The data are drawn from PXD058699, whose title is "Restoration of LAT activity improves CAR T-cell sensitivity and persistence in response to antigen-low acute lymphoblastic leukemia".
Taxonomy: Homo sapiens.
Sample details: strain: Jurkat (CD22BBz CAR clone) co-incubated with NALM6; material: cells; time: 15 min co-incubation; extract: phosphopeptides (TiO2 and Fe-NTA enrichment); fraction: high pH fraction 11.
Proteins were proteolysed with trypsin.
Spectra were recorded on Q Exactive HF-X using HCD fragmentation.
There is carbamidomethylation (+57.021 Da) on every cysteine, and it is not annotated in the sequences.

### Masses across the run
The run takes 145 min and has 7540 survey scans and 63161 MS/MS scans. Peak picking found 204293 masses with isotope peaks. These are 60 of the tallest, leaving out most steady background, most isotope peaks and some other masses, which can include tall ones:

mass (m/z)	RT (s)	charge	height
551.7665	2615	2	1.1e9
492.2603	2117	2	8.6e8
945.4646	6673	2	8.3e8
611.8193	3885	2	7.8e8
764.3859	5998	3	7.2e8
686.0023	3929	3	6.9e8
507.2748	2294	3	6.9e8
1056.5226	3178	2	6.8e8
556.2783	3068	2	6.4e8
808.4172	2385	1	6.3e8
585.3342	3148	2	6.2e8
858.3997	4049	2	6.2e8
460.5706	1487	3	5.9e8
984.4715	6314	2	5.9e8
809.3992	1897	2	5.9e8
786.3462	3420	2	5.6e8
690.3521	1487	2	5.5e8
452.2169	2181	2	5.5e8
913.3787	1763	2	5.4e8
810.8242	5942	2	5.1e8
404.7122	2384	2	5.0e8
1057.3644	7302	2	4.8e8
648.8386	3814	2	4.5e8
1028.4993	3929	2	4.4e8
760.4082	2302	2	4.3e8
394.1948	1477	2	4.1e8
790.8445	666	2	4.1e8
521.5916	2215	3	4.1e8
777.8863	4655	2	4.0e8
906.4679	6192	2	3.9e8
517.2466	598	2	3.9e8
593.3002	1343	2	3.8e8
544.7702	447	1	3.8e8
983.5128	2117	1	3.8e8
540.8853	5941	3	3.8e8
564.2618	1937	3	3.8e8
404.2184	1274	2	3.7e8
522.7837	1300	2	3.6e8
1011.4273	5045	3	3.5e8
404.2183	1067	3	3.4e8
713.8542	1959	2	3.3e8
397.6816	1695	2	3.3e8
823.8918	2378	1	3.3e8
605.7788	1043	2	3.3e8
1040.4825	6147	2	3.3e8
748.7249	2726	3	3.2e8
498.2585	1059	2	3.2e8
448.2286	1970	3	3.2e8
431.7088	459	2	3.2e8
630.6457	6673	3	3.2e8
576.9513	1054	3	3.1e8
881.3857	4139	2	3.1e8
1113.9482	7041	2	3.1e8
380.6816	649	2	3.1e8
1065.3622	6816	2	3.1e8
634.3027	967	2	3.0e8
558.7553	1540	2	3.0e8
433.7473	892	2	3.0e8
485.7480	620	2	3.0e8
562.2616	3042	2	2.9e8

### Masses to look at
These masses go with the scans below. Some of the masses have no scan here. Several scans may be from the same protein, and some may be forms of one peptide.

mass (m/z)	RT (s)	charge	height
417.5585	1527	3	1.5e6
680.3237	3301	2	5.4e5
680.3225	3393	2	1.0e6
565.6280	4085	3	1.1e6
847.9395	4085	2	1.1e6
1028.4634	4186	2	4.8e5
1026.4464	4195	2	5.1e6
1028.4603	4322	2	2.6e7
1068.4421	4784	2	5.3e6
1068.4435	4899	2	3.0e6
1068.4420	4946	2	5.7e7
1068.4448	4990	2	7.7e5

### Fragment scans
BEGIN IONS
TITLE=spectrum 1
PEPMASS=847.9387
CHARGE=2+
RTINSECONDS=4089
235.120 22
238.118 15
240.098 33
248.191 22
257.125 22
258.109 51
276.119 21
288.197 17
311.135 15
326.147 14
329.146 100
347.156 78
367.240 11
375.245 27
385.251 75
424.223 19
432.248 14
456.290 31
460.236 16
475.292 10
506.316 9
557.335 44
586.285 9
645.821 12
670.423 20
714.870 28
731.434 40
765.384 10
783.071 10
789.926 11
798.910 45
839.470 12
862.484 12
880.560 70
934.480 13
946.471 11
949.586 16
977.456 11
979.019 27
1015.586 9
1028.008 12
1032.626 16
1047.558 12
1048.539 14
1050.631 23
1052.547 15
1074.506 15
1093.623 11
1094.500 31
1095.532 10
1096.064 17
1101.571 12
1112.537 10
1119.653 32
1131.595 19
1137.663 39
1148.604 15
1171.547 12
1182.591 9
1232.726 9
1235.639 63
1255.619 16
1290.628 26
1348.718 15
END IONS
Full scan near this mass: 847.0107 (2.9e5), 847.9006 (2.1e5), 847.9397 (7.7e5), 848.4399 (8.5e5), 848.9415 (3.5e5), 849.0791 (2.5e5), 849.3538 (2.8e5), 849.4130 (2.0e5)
Interpretation: SSTAISTS[+79.9663]PLLTAPHK[+4.0251]
How sure: 0.99
Explained peaks: 288.20: y2, 385.25: y3, 456.29: y4, 557.34: y5, 670.42: y6, 880.56: y8, 1047.56: y9, 1148.60: y10, 1235.64: y11, 1348.72: y12, 276.12: b3, 347.16: b4, 460.24: b5, 367.24: y3-18, 949.59: y9-98, 475.29: y9-98^2, 1050.63: y10-98, 1137.66: y11-98, 258.11: b3-18, 329.15: b4-18, 432.25: a5, 235.12: internal PH

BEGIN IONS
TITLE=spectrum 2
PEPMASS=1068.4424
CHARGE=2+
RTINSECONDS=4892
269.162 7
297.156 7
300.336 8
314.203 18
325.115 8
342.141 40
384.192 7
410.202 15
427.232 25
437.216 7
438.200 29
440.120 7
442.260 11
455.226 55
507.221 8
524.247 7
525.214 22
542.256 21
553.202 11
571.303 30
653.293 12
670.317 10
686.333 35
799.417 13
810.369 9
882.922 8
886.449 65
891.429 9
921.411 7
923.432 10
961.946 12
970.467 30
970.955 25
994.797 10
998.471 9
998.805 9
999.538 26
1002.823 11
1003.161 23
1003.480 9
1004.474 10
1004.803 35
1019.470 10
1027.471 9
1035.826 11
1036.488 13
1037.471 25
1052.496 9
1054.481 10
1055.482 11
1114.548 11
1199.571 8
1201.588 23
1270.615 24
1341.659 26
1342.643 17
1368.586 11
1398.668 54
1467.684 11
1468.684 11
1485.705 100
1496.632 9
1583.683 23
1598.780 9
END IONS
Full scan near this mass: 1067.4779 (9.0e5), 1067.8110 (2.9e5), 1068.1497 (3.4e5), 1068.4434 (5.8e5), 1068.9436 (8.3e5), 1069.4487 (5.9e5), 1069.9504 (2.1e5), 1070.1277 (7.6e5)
Interpretation: TGS[+79.9663]NISGAS[+79.9663]SDISLDEQYK[+4.0251]
How sure: 0.50
Next best: T[+79.9663]GSNISGAS[+79.9663]SDISLDEQYK[+4.0251] (prob. 0.45)
Too few site-determining ions to place the modification firmly.
Explained peaks for the first candidate: 314.20: y2, 442.26: y3, 571.30: y4, 686.33: y5, 799.42: y6, 886.45: y7, 999.54: y8, 1114.55: y9, 1201.59: y10, 1368.59: y11, 1496.63: y13, 1583.68: y14, 440.12: b4, 553.20: b5, 1270.62: y11-98, 1341.66: y12-98, 1398.67: y13-98, 1485.71: y14-98, 1598.78: y15-98, 342.14: b4-98, 455.23: b5-98, 542.26: b6-98, 670.32: b8-98, 1019.47: precursor-98^2

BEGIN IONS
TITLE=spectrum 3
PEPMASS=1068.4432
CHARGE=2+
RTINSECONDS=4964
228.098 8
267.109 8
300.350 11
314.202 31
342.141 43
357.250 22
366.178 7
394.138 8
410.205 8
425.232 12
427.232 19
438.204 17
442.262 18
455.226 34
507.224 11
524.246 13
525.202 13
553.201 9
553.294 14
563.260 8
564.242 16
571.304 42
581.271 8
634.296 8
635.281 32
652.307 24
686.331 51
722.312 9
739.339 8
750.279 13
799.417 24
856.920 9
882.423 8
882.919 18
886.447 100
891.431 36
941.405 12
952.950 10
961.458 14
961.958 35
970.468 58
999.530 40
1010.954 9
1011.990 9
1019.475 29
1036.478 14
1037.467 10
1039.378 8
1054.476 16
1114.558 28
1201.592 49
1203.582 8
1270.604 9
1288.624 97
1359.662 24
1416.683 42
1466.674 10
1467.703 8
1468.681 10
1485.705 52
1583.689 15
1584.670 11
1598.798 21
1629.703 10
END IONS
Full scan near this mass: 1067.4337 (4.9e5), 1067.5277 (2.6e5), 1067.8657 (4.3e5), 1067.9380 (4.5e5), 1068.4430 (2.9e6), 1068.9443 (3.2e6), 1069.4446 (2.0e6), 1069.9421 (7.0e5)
Interpretation: TGS[+79.9663]NIS[+79.9663]GASSDISLDEQYK[+4.0251]
How sure: 0.85
Next best: T[+79.9663]GSNIS[+79.9663]GASSDISLDEQYK[+4.0251] (prob. 0.15)
Too few site-determining ions to place the modification firmly.
Explained peaks for the first candidate: 314.20: y2, 442.26: y3, 571.30: y4, 686.33: y5, 799.42: y6, 886.45: y7, 999.53: y8, 1114.56: y9, 1201.59: y10, 1288.62: y11, 1359.66: y12, 1416.68: y13, 1583.69: y14, 553.20: b5, 425.23: y3-17, 553.29: y4-18, 1270.60: y11-18, 1485.71: y14-98, 1598.80: y15-98, 856.92: y16-98^2, 228.10: b3-98, 342.14: b4-98, 455.23: b5-98, 750.28: b8-98, 1039.38: b11-98

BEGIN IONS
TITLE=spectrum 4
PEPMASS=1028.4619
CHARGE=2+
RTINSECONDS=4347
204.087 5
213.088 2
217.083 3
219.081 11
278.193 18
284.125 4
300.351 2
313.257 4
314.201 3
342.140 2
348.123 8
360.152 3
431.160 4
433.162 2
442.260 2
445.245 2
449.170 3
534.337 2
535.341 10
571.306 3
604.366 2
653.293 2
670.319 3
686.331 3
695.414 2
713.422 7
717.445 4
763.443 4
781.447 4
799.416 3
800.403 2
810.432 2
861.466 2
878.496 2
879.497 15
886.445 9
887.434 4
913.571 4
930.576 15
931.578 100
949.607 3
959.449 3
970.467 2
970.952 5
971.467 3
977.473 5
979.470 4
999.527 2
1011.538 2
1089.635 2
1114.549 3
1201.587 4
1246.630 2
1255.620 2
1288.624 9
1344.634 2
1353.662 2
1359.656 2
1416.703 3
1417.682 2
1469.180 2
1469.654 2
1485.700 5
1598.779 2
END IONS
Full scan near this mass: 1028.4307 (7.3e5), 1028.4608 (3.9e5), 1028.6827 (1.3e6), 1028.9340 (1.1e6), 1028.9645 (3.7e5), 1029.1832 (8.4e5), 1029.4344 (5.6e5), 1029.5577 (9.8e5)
Compared with scan 3, the neutral mass is about 79.96 Da lighter. The peaks in common include that scan's y6, y7, y8, y9, y10, y11, y12 and y13.
Interpretation: TGSNIS[+79.9663]GASSDISLDEQYK[+4.0251]
How sure: 0.98
Explained peaks: 314.20: y2, 442.26: y3, 571.31: y4, 686.33: y5, 799.42: y6, 886.45: y7, 999.53: y8, 1114.55: y9, 1201.59: y10, 1288.62: y11, 1359.66: y12, 1416.70: y13, 360.15: b4, 1485.70: y14-98, 1598.78: y15-98, 342.14: b4-18, 670.32: b8-98, 979.47: precursor-98^2

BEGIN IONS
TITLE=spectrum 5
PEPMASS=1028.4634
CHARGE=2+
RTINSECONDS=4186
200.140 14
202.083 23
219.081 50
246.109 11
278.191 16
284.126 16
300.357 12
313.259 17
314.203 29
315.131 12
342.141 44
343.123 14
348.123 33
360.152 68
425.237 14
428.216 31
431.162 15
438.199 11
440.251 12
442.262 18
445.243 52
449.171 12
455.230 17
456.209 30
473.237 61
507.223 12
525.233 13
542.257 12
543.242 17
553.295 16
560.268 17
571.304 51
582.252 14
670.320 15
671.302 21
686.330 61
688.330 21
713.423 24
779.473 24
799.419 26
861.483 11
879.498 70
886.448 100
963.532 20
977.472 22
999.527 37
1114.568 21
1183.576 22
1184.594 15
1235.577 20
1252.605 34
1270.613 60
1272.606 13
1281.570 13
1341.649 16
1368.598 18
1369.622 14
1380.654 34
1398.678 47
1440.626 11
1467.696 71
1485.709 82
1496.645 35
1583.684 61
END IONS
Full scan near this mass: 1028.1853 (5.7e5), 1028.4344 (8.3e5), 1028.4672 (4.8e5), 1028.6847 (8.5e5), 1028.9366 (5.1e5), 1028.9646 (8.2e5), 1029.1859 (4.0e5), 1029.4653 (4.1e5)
The same precursor as scan 4, but 3 min earlier. A modification may sit on another residue here, which would move the fragments between the two sites. Shared peaks include that scan's y2, y3, y4, y5, y6, y7, y8 and y9.
Interpretation: TGSNISGASS[+79.9663]DISLDEQYK[+4.0251]
How sure: 0.90
Next best: TGSNISGAS[+79.9663]SDISLDEQYK[+4.0251] (prob. 0.05)
Too few site-determining ions to place the modification firmly.
Explained peaks for the first candidate: 314.20: y2, 442.26: y3, 571.30: y4, 686.33: y5, 799.42: y6, 886.45: y7, 999.53: y8, 1114.57: y9, 1281.57: y10, 1368.60: y11, 1496.65: y13, 1583.68: y14, 246.11: b3, 360.15: b4, 473.24: b5, 560.27: b6, 688.33: b8, 425.24: y3-17, 553.30: y4-18, 1183.58: y10-98, 1270.61: y11-98, 1341.65: y12-98, 1398.68: y13-98, 1485.71: y14-98, 342.14: b4-18, 343.12: b4-17, 455.23: b5-18, 456.21: b5-17, 542.26: b6-18, 543.24: b6-17, 670.32: b8-18, 671.30: b8-17, 1272.61: b14-98, 445.24: a5, 202.08: internal SN

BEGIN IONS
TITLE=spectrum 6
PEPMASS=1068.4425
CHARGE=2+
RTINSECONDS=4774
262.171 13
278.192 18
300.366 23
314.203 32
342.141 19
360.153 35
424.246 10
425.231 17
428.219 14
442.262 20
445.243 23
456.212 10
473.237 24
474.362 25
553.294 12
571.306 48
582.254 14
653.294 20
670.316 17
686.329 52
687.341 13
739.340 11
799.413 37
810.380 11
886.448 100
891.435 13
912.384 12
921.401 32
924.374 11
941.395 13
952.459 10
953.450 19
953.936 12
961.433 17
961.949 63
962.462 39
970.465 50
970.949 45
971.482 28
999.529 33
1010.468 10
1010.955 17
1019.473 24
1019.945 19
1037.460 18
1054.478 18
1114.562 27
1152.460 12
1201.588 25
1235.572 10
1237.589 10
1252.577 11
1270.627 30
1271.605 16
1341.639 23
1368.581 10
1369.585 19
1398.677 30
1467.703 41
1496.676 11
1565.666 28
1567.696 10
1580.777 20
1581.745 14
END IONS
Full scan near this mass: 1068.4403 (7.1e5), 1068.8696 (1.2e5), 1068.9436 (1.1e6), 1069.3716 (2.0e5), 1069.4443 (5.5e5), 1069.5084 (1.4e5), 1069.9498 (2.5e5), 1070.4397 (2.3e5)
The same precursor as scan 3, but 3 min earlier. A modification may sit on another residue here, which would move the fragments between the two sites. Shared peaks include that scan's y3, y4, y5, y6, y7, y8, y9 and y10.
Interpretation: TGSNIS[+79.9663]GAS[+79.9663]SDISLDEQYK[+4.0251]
How sure: 0.95
Explained peaks: 314.20: y2, 442.26: y3, 571.31: y4, 686.33: y5, 799.41: y6, 886.45: y7, 999.53: y8, 1114.56: y9, 1201.59: y10, 1368.58: y11, 360.15: b4, 473.24: b5, 425.23: y3-17, 553.29: y4-18, 1270.63: y11-98, 1341.64: y12-98, 1398.68: y13-98, 1565.67: y14-98, 342.14: b4-18, 456.21: b5-17, 670.32: b8-98, 1152.46: b12-98, 445.24: a5

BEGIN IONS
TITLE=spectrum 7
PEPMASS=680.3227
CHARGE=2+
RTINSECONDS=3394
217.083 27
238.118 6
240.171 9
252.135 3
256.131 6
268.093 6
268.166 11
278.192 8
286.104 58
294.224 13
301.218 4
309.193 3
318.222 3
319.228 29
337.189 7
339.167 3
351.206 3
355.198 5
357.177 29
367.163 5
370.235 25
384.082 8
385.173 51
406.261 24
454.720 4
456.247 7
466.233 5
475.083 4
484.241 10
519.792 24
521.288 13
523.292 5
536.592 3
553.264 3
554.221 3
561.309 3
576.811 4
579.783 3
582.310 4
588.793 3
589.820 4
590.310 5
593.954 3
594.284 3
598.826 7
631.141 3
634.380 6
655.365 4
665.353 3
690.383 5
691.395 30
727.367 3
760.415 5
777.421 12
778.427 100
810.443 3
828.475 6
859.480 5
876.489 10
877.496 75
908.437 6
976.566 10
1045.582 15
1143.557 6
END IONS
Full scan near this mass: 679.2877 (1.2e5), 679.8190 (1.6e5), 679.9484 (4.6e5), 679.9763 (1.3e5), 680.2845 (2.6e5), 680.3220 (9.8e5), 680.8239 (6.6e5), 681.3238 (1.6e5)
Interpretation: SES[+79.9663]VVSGLDSPAK[+4.0251]
How sure: 0.99
Explained peaks: 319.23: y3, 406.26: y4, 521.29: y5, 691.40: y7, 778.43: y8, 877.50: y9, 976.57: y10, 1143.56: y11, 217.08: b2, 384.08: b3, 301.22: y3-18, 760.42: y8-18, 859.48: y9-18, 1045.58: y11-98, 523.29: y11-98^2, 286.10: b3-98, 385.17: b4-98, 484.24: b5-98, 238.12: internal SPA-18, 256.13: internal SPA

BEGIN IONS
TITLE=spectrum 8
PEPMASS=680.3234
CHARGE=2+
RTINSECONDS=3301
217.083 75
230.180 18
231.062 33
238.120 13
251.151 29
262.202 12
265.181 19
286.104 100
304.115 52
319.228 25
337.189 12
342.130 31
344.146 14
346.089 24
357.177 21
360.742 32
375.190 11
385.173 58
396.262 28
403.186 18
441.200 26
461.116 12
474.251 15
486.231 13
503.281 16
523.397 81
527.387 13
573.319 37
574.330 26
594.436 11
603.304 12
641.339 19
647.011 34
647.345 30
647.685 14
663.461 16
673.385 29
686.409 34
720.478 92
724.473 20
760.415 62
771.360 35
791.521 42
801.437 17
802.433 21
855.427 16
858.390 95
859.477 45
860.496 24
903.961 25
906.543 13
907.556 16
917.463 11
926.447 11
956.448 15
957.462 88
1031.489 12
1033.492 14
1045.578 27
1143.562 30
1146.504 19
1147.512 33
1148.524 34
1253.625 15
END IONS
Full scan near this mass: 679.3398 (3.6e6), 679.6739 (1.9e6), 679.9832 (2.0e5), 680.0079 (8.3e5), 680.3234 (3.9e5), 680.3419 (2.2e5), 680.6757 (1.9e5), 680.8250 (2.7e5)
The same precursor as scan 7, but 2 min earlier. A modification may sit on another residue here, which would move the fragments between the two sites. The peaks in common include that scan's b2, y3 and y11.
Interpretation: SESVVSGLDS[+79.9663]PAK[+4.0251]
How sure: 0.99
Explained peaks: 319.23: y3, 486.23: y4, 771.36: y7, 858.39: y8, 957.46: y9, 1143.56: y11, 217.08: b2, 304.12: b3, 403.19: b4, 503.28: y5-98, 673.39: y7-98, 760.42: y8-98, 859.48: y9-98, 1045.58: y11-98, 286.10: b3-18, 385.17: b4-18, 375.19: a4

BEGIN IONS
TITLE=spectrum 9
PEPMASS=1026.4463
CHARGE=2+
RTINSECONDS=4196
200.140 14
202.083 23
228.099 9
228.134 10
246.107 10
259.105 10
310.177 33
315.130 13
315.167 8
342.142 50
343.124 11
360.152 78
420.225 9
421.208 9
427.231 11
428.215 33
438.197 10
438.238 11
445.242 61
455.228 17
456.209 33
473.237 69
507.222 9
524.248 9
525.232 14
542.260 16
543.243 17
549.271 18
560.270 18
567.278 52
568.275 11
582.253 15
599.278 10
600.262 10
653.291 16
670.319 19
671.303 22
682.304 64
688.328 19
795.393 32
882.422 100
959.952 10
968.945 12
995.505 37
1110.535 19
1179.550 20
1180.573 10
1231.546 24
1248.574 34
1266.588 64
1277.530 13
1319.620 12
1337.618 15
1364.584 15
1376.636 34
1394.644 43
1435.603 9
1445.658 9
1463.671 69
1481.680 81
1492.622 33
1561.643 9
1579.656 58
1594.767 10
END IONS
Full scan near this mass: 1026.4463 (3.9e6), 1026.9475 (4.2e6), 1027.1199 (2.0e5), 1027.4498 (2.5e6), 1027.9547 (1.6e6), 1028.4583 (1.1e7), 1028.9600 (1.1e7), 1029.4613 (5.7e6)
Compared with scan 4, the neutral mass is about 4.03 Da lighter. Shared peaks include scan 4's b4. Moved by the same mass: scan 4's y2 to 310.18, y3 to 438.24, y4 to 567.28, y5 to 682.30, y6 to 795.39.
Interpretation: TGSNISGASS[+79.9663]DISLDEQYK
How sure: 0.99
Explained peaks: 310.18: y2, 438.24: y3, 567.28: y4, 682.30: y5, 795.39: y6, 882.42: y7, 995.51: y8, 1110.54: y9, 1277.53: y10, 1435.60: y12, 1492.62: y13, 1579.66: y14, 246.11: b3, 360.15: b4, 473.24: b5, 560.27: b6, 688.33: b8, 420.23: y3-18, 421.21: y3-17, 549.27: y4-18, 1179.55: y10-98, 1266.59: y11-98, 1337.62: y12-98, 1394.64: y13-98, 1481.68: y14-98, 1561.64: y14-18, 1594.77: y15-98, 228.10: b3-18, 342.14: b4-18, 343.12: b4-17, 455.23: b5-18, 456.21: b5-17, 542.26: b6-18, 543.24: b6-17, 599.28: b7-18, 600.26: b7-17, 670.32: b8-18, 671.30: b8-17, 445.24: a5, 200.14: internal NI-28, 202.08: internal SN, 228.13: internal NI, 259.11: internal GSN, 315.17: internal SNI

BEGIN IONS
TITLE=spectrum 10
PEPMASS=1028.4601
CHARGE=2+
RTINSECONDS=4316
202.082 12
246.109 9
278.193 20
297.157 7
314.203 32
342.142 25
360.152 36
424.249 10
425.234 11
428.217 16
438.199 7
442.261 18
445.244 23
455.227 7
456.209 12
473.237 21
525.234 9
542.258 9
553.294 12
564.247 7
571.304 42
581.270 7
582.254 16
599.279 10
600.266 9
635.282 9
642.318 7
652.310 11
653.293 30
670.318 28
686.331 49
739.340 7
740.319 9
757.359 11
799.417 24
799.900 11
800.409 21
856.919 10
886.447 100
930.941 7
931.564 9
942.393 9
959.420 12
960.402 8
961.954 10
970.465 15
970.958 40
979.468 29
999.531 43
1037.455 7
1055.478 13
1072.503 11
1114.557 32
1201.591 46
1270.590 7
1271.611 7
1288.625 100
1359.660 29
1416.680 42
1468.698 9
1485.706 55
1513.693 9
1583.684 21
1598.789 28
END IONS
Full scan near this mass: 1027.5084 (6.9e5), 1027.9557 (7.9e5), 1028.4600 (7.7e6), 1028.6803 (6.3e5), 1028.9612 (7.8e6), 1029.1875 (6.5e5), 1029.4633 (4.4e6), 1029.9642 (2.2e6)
Same precursor as scan 4. Recurring here: scan 4's y6, y7, y8, y9, y10, y11, y12 and y13.
Interpretation: TGSNIS[+79.9663]GASSDISLDEQYK[+4.0251]
How sure: 0.99
Explained peaks: 314.20: y2, 442.26: y3, 571.30: y4, 686.33: y5, 799.42: y6, 886.45: y7, 999.53: y8, 1114.56: y9, 1201.59: y10, 1288.63: y11, 1359.66: y12, 1416.68: y13, 1583.68: y14, 246.11: b3, 360.15: b4, 473.24: b5, 424.25: y3-18, 425.23: y3-17, 553.29: y4-18, 1485.71: y14-98, 1598.79: y15-98, 799.90: y15-98^2, 856.92: y16-98^2, 342.14: b4-18, 455.23: b5-18, 456.21: b5-17, 542.26: b6-98, 599.28: b7-98, 670.32: b8-98, 1072.50: b12-98, 445.24: a5, 979.47: precursor-98^2, 202.08: internal SN, 800.41: y15-98^2 M+1

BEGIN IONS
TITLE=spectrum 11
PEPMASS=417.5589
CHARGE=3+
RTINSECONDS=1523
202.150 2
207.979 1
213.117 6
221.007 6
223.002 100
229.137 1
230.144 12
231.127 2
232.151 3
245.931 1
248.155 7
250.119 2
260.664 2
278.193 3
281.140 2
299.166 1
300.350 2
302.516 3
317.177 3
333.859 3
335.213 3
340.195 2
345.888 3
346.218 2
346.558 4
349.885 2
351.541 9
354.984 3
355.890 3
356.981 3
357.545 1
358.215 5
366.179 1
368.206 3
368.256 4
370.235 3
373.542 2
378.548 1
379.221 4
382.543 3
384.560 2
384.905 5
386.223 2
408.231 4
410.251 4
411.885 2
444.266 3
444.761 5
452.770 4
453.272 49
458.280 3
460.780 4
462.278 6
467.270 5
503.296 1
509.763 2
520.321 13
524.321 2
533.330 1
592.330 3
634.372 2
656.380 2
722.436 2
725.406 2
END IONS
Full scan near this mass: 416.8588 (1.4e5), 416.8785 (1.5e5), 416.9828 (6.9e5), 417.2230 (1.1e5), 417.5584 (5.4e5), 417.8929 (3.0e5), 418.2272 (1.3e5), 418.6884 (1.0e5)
Interpretation: DK[+4.0251]S[+79.9663]PGR[+6.0201]PLER[+6.0201]
How sure: 0.50
Explained peaks: 520.32: y4, 260.66: y4^2, 370.24: y6^2, 248.16: b2, 366.18: b6^2, 503.30: y4-17, 722.44: y6-17, 410.25: y7-17^2, 453.27: y8-98^2, 230.14: b2-18, 231.13: b2-17, 317.18: b3-98, 411.89: precursor-17^3, 656.38: internal PGR[+6.0201]PLE

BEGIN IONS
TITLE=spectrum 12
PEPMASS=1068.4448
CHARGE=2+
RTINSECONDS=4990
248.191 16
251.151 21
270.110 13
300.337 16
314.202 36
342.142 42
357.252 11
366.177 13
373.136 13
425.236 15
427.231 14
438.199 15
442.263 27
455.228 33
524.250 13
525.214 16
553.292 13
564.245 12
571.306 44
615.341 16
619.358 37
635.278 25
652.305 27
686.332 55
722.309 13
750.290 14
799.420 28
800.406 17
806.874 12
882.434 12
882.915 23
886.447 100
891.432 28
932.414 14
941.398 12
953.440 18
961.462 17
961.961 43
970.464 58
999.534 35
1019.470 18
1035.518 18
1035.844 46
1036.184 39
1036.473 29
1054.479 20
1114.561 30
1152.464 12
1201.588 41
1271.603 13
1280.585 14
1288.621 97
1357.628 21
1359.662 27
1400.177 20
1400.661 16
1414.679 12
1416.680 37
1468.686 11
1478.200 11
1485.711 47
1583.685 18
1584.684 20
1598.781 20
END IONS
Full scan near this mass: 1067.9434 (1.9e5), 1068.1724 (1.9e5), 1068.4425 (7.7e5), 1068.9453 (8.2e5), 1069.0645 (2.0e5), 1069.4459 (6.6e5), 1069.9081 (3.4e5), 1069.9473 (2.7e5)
Same precursor as scan 3 and at about the same time. The peaks in common include scan 3's y7, y8, y9, y10, y11, y12, y13 and y14.
Interpretation: TGS[+79.9663]NIS[+79.9663]GASSDISLDEQYK[+4.0251]
How sure: 0.75
Next best: T[+79.9663]GSNIS[+79.9663]GASSDISLDEQYK[+4.0251] (prob. 0.20)
Too few site-determining ions to place the modification firmly.
Explained peaks for the first candidate: 314.20: y2, 442.26: y3, 571.31: y4, 686.33: y5, 799.42: y6, 886.45: y7, 999.53: y8, 1114.56: y9, 1201.59: y10, 1288.62: y11, 1359.66: y12, 1416.68: y13, 1583.69: y14, 425.24: y3-17, 553.29: y4-18, 1271.60: y11-17, 1485.71: y14-98, 1598.78: y15-98, 342.14: b4-98, 455.23: b5-98, 750.29: b8-98, 1152.46: b12-98, 373.14: internal DEQ, 1584.68: y14 M+1

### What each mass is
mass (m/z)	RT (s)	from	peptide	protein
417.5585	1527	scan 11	DK[+4.0251]S[+79.9663]PGR[+6.0201]PLER[+6.0201] (only a guess)	CIT, if the peptide is right
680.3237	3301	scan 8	SESVVSGLDS[+79.9663]PAK[+4.0251]	CIT
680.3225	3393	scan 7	SES[+79.9663]VVSGLDSPAK[+4.0251]	CIT
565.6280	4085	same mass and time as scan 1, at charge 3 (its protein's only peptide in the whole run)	SSTAISTS[+79.9663]PLLTAPHK[+4.0251]	CREB3L1 (rests on one peptide)
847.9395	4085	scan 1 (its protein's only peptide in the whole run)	SSTAISTS[+79.9663]PLLTAPHK[+4.0251]	CREB3L1 (rests on one peptide)
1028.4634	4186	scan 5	TGSNISGASS[+79.9663]DISLDEQYK[+4.0251] (site uncertain)	OSBP
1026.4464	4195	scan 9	TGSNISGASS[+79.9663]DISLDEQYK	OSBP
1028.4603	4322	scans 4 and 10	TGSNIS[+79.9663]GASSDISLDEQYK[+4.0251]	OSBP
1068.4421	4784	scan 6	TGSNIS[+79.9663]GAS[+79.9663]SDISLDEQYK[+4.0251]	OSBP
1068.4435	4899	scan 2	TGS[+79.9663]NISGAS[+79.9663]SDISLDEQYK[+4.0251] (site uncertain)	OSBP
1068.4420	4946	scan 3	TGS[+79.9663]NIS[+79.9663]GASSDISLDEQYK[+4.0251] (site uncertain)	OSBP
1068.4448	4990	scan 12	TGS[+79.9663]NIS[+79.9663]GASSDISLDEQYK[+4.0251] (site uncertain)	OSBP